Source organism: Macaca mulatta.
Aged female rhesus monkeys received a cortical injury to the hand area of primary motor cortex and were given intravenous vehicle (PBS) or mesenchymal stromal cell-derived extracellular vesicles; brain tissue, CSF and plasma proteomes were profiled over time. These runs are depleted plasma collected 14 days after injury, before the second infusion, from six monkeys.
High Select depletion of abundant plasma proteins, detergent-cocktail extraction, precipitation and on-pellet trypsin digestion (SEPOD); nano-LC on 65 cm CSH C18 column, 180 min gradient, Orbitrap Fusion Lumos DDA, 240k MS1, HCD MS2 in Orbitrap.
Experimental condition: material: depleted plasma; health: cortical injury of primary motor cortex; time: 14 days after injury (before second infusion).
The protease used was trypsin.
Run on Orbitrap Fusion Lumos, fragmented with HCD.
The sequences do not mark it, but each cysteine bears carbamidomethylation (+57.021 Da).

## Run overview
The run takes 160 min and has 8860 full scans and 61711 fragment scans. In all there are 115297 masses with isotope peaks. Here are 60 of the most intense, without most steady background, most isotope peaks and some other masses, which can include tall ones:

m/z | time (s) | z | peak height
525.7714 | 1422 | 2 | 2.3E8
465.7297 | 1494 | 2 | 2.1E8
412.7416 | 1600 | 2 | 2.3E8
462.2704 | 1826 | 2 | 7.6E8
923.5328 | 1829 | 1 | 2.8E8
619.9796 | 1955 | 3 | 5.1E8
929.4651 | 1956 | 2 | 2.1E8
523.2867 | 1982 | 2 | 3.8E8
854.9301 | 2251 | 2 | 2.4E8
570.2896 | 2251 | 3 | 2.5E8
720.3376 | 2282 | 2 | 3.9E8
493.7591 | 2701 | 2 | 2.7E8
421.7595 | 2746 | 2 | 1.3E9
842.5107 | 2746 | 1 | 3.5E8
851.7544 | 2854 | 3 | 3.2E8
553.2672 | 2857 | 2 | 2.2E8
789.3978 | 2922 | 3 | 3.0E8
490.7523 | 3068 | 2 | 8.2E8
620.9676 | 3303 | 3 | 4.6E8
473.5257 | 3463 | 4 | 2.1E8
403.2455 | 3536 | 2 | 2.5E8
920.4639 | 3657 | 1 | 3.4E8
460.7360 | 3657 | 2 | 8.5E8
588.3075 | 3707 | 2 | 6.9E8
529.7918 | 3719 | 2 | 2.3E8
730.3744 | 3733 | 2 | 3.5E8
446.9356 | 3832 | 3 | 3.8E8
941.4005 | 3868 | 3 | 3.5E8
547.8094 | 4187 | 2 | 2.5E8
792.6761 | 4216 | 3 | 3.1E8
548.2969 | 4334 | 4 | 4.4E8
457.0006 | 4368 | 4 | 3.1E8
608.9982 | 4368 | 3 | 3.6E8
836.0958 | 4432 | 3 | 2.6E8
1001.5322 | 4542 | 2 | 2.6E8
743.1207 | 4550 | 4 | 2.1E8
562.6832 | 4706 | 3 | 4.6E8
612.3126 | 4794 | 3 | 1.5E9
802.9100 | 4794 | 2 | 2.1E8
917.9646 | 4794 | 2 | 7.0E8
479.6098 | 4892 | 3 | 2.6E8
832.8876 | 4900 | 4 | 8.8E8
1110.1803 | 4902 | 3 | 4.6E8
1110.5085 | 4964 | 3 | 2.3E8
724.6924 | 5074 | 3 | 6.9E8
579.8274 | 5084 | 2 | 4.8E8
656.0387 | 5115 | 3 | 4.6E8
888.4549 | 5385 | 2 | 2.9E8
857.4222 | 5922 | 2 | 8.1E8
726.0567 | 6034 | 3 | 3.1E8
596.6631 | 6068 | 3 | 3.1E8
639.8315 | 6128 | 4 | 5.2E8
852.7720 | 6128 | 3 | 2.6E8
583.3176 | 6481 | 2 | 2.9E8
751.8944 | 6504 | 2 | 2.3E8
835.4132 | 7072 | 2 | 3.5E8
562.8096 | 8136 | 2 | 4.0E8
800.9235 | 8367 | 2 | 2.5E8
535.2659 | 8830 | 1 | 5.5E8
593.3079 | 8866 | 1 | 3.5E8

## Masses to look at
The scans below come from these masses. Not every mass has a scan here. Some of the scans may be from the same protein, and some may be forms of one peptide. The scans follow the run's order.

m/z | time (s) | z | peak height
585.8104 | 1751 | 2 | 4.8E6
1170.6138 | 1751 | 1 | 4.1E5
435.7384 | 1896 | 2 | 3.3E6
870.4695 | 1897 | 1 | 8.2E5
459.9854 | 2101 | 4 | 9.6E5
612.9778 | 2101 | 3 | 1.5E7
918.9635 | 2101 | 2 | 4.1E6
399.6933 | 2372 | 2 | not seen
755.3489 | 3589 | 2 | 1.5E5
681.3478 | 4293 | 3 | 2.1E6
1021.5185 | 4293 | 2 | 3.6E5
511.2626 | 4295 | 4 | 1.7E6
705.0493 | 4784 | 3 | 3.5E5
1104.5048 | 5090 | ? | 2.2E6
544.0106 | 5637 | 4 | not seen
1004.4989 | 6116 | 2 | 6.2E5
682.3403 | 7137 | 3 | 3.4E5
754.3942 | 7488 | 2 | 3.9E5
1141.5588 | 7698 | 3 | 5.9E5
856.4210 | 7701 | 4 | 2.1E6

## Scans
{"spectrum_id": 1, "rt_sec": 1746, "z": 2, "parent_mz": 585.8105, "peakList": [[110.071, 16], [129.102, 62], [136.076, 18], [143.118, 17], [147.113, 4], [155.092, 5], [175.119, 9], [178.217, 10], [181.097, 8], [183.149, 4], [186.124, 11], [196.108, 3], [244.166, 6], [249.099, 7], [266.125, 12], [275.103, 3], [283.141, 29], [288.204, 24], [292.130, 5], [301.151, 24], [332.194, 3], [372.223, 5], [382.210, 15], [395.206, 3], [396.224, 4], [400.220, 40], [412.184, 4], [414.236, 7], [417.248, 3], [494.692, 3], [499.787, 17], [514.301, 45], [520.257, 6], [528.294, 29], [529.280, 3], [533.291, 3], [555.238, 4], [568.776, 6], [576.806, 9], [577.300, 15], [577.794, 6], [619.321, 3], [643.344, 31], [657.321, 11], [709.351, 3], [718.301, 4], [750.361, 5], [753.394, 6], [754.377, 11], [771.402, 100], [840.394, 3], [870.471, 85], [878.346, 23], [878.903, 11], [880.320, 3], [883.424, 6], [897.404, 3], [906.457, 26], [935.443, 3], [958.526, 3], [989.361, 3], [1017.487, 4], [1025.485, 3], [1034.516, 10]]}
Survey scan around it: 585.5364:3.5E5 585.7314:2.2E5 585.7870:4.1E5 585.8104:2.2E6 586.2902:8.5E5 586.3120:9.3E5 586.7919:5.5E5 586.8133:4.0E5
Identified fragments:
y1 175.119
y2 288.204
y3 417.248
y4 514.301
y5 643.344
y6 771.402
y7 870.471
y8²⁺ 499.787
y9²⁺ 528.294
b3 301.151
b4 400.220
b6 657.321
b7 754.377
b8 883.424
y6-H2O 753.394
b3-H2O 283.141
b4-H2O 382.210
a4 372.223
parent-H2O²⁺ 576.806
parent-NH3²⁺ 577.300
internal-GK 186.124
Proposed peptides:
  DGKVQEPELR: confident

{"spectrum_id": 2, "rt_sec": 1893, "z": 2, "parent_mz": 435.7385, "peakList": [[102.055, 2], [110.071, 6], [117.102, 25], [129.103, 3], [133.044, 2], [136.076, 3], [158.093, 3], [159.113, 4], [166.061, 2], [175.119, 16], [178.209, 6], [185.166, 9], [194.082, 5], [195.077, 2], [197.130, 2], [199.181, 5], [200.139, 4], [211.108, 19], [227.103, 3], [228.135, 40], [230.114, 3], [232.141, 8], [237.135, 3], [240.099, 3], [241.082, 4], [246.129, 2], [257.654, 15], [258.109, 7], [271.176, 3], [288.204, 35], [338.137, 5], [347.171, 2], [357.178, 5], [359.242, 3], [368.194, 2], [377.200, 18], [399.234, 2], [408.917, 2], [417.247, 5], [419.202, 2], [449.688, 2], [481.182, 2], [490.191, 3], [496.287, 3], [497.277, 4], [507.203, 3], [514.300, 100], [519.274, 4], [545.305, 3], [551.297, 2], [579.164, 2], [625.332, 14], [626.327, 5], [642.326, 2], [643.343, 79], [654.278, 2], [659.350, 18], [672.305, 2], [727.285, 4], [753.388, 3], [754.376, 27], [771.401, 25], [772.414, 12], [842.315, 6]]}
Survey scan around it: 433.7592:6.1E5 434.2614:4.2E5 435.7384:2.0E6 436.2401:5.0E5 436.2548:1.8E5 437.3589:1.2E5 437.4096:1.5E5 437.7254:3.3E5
Against scan 1, the neutral mass is about 300.14 Da lighter. Shared peaks include scan 1's y1, y2, y3, y4, y5 and y6. Shifted by that mass: that scan's b6 to 357.178 (b3 here).
Identified fragments:
y1 175.119
y2 288.204
y3 417.247
y4 514.300
y4²⁺ 257.654
y5 643.343
y6 771.401
b2 228.135
b3 357.178
y1-NH3 158.093
y2-NH3 271.176
y3-H2O 399.234
y4-H2O 496.287
y4-NH3 497.277
y5-H2O 625.332
y6-H2O 753.388
y6-NH3 754.376
y6-H2O²⁺ 377.200
b2-NH3 211.108
a2 200.139
internal-EP 227.103
internal-QE-CO 230.114
internal-QE-H2O 240.099
internal-QE 258.109
imm. E 102.055
Proposed peptides:
  VQEPELR: confident

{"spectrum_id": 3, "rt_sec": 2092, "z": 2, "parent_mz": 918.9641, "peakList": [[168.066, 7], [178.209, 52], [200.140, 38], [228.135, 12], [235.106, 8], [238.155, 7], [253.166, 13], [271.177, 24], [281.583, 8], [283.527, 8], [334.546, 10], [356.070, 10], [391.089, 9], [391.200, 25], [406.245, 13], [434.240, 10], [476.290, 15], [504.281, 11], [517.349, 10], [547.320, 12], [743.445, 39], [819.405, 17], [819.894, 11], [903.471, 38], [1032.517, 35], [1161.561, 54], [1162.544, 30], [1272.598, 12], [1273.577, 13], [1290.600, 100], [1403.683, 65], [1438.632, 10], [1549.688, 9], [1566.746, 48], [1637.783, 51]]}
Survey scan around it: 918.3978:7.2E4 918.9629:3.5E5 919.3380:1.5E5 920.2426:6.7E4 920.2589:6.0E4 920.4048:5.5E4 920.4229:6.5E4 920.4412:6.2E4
Identified fragments:
y4 517.349
y6 743.445
y7 903.471
y8 1032.517
y9 1161.561
y10 1290.600
y11 1403.683
y12 1566.746
y13 1637.783
y13²⁺ 819.405
b2 200.140
b3 271.177
b4 434.240
b5 547.320
y10-H2O 1272.598
y10-NH3 1273.577
b3-H2O 253.166
a4 406.245
internal-AY 235.106
internal-KAYL 476.290
Proposed peptides:
  AKAYLEEECPETLRK: confident

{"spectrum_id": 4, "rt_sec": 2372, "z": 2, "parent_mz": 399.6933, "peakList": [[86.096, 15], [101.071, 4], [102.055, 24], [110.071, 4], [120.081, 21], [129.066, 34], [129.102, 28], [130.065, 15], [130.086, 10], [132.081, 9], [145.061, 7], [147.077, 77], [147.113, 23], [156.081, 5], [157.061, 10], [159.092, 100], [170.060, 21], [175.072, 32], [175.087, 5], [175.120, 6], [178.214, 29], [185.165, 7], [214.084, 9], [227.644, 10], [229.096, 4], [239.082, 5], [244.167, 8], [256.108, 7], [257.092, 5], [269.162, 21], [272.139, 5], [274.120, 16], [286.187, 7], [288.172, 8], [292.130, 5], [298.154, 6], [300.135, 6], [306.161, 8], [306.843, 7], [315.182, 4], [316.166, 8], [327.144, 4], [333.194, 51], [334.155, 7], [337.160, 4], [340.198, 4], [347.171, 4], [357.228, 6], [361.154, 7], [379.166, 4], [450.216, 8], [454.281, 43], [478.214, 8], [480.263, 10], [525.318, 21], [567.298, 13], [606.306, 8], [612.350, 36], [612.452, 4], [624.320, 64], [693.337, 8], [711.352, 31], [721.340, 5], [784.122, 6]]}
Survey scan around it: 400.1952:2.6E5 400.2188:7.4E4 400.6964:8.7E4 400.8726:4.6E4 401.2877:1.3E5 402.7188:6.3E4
Identified fragments:
y1 147.113
y2 333.194
y3 480.263
y4 567.298
y5 624.320
y6 711.352
b2 175.072
y1-H2O 129.102
y1-NH3 130.086
y2-H2O 315.182
y2-NH3 316.166
y5-H2O 606.306
y6-H2O 693.337
y6-H2O²⁺ 347.171
b2-H2O 157.061
b3-H2O 214.084
a2 147.077
internal-SG 145.061
internal-GSF-H2O 274.120
internal-GSF 292.130
internal-FW-CO 306.161
internal-FW 334.155
internal-SGSF 379.166
internal-GSFW 478.214
imm. F 120.081
imm. W 159.092
Proposed peptides:
  SSGSFWK: confident

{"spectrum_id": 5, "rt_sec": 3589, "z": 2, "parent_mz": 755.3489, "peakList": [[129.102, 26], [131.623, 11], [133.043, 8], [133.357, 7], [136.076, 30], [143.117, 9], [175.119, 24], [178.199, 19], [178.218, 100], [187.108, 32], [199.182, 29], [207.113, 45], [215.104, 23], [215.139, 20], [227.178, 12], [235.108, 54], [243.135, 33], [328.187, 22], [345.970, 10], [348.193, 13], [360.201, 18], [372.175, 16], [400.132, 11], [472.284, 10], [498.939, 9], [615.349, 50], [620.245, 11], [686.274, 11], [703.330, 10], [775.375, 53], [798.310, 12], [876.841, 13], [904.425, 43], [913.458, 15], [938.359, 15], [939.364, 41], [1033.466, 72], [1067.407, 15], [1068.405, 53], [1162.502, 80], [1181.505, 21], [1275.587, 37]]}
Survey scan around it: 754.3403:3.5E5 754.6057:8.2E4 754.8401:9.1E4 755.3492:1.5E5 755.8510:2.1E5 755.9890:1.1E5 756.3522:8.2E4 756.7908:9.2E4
Identified fragments:
y1 175.119
y5 615.349
y6 775.375
y7 904.425
y8 1033.466
y9 1162.502
y10 1275.587
b2 235.108
b3 348.193
a2 207.113
internal-TL 215.139
internal-LE 243.135
internal-LEE 372.175
imm. C(cam) 133.043
imm. Y 136.076
Proposed peptides:
  AYLEEECPETLR: confident

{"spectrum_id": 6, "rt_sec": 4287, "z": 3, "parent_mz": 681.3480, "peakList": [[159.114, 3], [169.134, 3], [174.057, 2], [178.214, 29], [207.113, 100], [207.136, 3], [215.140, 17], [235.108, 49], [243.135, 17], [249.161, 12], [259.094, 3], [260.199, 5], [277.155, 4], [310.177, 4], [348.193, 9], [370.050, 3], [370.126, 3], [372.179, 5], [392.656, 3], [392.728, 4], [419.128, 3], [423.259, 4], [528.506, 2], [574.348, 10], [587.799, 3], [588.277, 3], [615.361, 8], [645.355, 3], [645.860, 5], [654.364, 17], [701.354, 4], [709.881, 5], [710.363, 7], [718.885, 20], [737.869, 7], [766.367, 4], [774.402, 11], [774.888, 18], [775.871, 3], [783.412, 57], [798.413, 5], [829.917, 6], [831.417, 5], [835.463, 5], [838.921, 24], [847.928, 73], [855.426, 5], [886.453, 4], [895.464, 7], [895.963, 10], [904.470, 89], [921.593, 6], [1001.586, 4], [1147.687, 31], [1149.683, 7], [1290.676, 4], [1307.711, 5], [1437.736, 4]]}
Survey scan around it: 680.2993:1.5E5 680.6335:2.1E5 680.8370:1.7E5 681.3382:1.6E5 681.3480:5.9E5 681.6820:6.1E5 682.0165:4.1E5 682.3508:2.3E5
Against scan 5, this peptide measures about 532.34 Da heavier. The peaks in common include that scan's b2 and b3. Shifted by that mass: scan 5's y5 to 1147.687 (y9 here), y6 to 1307.711 (y10 here).
Identified fragments:
y2 260.199
y3 423.259
y7 921.593
y9 1147.687
y9²⁺ 574.348
y10 1307.711
y10²⁺ 654.364
y11²⁺ 718.885
y12²⁺ 783.412
y13²⁺ 847.928
y14²⁺ 904.470
b2 235.108
b3 348.193
y10-H2O²⁺ 645.355
y11-H2O²⁺ 709.881
y12-H2O²⁺ 774.402
y12-NH3²⁺ 774.888
y13-H2O²⁺ 838.921
y14-H2O²⁺ 895.464
y14-NH3²⁺ 895.963
a2 207.113
internal-TL 215.140
internal-LE 243.135
internal-YL-CO 249.161
internal-EE 259.094
internal-YL 277.155
internal-LEE 372.179
y10-H2O²⁺ M+1 645.860
Proposed peptides:
  AYLEEECPETLRKYLK: confident

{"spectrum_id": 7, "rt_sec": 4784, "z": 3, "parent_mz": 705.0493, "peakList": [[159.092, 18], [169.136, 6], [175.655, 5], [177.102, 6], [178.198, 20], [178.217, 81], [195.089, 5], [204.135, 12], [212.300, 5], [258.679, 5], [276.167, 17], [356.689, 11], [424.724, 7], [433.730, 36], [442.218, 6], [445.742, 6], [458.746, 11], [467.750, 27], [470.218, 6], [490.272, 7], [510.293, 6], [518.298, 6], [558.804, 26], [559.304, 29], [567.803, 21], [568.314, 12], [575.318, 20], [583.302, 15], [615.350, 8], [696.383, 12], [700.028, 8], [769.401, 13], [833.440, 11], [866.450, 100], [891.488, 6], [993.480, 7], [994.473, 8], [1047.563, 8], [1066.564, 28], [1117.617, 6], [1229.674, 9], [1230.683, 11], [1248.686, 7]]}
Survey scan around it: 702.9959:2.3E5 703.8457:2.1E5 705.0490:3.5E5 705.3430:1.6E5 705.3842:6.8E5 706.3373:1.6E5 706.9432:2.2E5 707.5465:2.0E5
Identified fragments:
y2 276.167
y4 518.298
y5 575.318
y6²⁺ 356.689
y7 769.401
y8 866.450
y8²⁺ 433.730
y9²⁺ 490.272
y10 1066.564
b4 470.218
b5 583.302
b6 696.383
b7 833.440
b8²⁺ 467.750
b9 1047.563
b10²⁺ 567.803
y8-H2O²⁺ 424.724
b8-H2O²⁺ 458.746
b10-H2O²⁺ 558.804
b10-NH3²⁺ 559.304
b11-H2O 1229.674
b11-NH3 1230.683
b11-H2O²⁺ 615.350
a2 177.102
a4 442.218
internal-GH 195.089
Proposed peptides:
  GFQHLLHTISLPGHGLETR: confident

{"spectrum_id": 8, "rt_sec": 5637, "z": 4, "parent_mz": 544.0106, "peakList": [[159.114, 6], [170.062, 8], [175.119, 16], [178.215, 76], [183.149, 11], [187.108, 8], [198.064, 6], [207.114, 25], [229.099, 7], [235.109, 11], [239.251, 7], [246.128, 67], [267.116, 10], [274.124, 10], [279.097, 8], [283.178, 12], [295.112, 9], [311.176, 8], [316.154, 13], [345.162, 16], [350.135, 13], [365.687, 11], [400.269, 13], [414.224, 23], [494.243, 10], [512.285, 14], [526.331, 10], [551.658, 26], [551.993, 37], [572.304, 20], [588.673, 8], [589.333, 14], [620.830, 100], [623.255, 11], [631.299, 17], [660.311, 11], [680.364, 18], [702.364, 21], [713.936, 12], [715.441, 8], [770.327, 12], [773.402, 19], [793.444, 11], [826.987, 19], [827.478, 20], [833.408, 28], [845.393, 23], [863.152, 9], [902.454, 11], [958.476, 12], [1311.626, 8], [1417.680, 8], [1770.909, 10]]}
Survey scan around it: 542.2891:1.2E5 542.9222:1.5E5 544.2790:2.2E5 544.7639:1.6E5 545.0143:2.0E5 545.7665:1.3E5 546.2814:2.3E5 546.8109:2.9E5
Identified fragments:
y1 175.119
y3 494.243
y4 631.299
y4²⁺ 316.154
y5²⁺ 365.687
y6 845.393
y7 958.476
y9²⁺ 572.304
y10²⁺ 620.830
y10³⁺ 414.224
y11²⁺ 702.364
y13²⁺ 833.408
b2 274.124
b3 345.162
b5 623.255
b6 770.327
b11-NH3 1311.626
a2 246.128
internal-AY-CO 207.114
internal-AY 235.109
internal-YD 279.097
internal-PGK 283.178
internal-AYD 350.135
Proposed peptides:
  CLAYDFYPGKIDVHW(diox)TR: probable

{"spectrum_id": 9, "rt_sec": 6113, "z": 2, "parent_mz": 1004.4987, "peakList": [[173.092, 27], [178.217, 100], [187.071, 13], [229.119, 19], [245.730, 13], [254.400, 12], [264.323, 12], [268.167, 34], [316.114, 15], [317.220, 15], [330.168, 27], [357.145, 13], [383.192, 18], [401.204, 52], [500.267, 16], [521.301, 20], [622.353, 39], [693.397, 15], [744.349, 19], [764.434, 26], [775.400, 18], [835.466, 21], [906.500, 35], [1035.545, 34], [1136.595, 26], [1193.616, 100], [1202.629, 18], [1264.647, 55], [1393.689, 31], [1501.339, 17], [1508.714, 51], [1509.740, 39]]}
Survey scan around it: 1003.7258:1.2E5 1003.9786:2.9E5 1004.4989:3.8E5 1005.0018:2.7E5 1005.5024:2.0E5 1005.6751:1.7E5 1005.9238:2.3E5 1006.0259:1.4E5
Identified fragments:
y3 317.220
y5 521.301
y6 622.353
y7 693.397
y8 764.434
y9 835.466
y10 906.500
y11 1035.545
y12 1136.595
y13 1193.616
y14 1264.647
y15 1393.689
y16 1508.714
b2 173.092
b4 401.204
b5 500.267
b7 744.349
b3-H2O 268.167
b4-H2O 383.192
internal-LD 229.119
internal-DEA 316.114
internal-TLD 330.168
Proposed peptides:
  ATLDVDEAGTEAAAATGFAVK: confident

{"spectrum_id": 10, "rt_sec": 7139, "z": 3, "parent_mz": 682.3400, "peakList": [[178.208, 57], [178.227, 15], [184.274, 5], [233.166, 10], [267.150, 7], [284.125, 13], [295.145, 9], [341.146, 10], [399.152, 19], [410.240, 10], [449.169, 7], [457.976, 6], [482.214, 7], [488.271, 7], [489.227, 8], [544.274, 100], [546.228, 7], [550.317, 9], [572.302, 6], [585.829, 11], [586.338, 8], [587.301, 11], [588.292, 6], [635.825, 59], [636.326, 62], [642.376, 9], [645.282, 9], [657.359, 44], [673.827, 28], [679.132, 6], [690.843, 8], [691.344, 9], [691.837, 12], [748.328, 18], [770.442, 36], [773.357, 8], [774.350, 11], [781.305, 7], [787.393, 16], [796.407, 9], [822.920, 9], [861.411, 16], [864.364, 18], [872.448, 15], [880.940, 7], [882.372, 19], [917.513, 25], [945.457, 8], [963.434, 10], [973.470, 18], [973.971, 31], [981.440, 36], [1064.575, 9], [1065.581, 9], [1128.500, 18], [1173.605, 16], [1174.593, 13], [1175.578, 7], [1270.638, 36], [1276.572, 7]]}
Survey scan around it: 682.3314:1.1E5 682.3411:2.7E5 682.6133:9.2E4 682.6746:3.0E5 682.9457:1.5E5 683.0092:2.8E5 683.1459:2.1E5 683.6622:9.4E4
Identified fragments:
y5 544.274
y6 657.359
y7 770.442
y8 917.513
y9 1064.575
b8 882.372
b9 981.440
b10 1128.500
b8-H2O 864.364
b9-H2O 963.434
b9-H2O²⁺ 482.214
internal-PNE 341.146
y9 M+1 1065.581
Proposed peptides:
  MDYKGDATVFFILPNEGK: probable

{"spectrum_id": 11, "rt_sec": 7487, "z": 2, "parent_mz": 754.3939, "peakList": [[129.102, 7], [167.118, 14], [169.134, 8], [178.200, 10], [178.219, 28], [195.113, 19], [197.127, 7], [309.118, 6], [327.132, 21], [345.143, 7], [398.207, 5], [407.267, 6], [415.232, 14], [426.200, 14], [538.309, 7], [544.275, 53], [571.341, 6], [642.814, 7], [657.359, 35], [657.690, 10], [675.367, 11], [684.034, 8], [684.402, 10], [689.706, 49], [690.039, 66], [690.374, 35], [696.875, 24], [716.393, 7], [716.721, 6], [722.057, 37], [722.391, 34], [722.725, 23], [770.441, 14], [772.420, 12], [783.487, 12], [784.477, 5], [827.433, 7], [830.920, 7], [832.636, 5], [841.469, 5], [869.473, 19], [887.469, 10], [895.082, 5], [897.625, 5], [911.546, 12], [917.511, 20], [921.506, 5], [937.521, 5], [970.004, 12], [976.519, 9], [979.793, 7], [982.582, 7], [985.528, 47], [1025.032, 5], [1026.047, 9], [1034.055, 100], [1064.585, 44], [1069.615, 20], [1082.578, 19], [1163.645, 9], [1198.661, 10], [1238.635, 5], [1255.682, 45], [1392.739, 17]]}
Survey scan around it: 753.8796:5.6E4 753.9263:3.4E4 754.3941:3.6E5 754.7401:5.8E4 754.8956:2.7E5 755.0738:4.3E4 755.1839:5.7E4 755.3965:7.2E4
Compared with scan 10, this peptide measures about 537.22 Da lighter. Shared peaks include that scan's y5, y6, y7, y8 and y9. Moved by the same mass: scan 10's b8 to 345.143 (b4 here).
Identified fragments:
y5 544.275
y6 657.359
y7 770.441
y8 917.511
y9 1064.585
y10 1163.645
b4 345.143
y1-H2O 129.102
b4-H2O 327.132
b5-H2O 426.200
Proposed peptides:
  GDATVFFILPNEGK: probable

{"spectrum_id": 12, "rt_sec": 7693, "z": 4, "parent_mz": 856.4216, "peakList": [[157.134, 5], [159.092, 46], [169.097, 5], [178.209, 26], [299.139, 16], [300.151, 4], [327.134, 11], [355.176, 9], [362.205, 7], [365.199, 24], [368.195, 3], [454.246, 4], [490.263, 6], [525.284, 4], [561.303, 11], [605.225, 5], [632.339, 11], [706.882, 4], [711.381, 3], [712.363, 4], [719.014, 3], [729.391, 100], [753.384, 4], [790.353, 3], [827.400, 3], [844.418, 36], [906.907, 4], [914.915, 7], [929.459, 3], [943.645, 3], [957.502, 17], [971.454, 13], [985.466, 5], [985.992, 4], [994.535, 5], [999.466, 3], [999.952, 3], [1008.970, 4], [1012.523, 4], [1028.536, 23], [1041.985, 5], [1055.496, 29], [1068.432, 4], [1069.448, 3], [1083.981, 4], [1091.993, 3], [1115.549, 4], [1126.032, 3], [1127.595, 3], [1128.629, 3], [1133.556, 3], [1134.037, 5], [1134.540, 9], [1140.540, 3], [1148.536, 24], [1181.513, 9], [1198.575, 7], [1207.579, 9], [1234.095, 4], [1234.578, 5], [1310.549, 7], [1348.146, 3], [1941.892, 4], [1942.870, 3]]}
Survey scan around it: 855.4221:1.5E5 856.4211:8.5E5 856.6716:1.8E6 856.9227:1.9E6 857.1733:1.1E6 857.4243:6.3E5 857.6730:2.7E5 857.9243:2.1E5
Identified fragments:
y3 362.205
y4 490.263
y5 561.303
y6 632.339
y7 729.391
y7²⁺ 365.199
y8 844.418
y9 957.502
y10 1028.536
b2 327.134
b4 605.225
b8 1068.432
b9 1181.513
b10 1310.549
b14²⁺ 914.915
b15 1941.892
b15²⁺ 971.454
b17²⁺ 1055.496
b18²⁺ 1148.536
y7-H2O 711.381
y7-NH3 712.363
a2 299.139
internal-PA 169.097
internal-PAW 355.176
internal-PAAQ 368.195
internal-PAWV 454.246
internal-PAWVA 525.284
imm. W 159.092
Proposed peptides:
  YYYDGKDYIEFNKEIPAWVALDPAAQNTK: confident

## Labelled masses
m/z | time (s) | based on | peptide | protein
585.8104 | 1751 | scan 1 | DGKVQEPELR | AZGP1
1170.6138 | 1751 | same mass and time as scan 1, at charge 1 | DGKVQEPELR | AZGP1
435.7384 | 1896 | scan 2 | VQEPELR | AZGP1
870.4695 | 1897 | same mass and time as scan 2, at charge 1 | VQEPELR | AZGP1
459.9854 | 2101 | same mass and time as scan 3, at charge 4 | AKAYLEEECPETLRK | AZGP1
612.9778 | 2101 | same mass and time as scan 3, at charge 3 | AKAYLEEECPETLRK | AZGP1
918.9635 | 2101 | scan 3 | AKAYLEEECPETLRK | AZGP1
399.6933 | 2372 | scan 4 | SSGSFWK | AZGP1
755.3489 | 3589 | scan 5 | AYLEEECPETLR | AZGP1
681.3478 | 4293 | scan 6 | AYLEEECPETLRKYLK | AZGP1
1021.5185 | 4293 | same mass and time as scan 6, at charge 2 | AYLEEECPETLRKYLK | AZGP1
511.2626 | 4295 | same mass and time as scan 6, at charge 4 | AYLEEECPETLRKYLK | AZGP1
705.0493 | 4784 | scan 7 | GFQHLLHTISLPGHGLETR | SERPINA4
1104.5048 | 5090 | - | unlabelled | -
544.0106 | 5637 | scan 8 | CLAYDFYPGKIDVHW(diox)TR | AZGP1
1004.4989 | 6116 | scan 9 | ATLDVDEAGTEAAAATGFAVK | SERPINA4
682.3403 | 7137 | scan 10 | MDYKGDATVFFILPNEGK | SERPINA4
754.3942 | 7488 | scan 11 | GDATVFFILPNEGK | SERPINA4
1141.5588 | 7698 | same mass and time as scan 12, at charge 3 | YYYDGKDYIEFNKEIPAWVALDPAAQNTK | AZGP1
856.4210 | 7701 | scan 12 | YYYDGKDYIEFNKEIPAWVALDPAAQNTK | AZGP1

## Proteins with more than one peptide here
- Scans 1, 2, 3, 4, 5, 6, 8 and 12: 8 peptides of Zinc-alpha-2-glycoprotein (AZGP1, F6YWS9). These scans cover residues 130-165, 178-195 and 225-251 of its 322 residues.
- Scans 7, 9, 10 and 11: 4 peptides of Serpin family A member 4 (SERPINA4, A0A5F7ZU91). These scans cover residues 120-138, 268-285 and 366-386 of its 427 residues.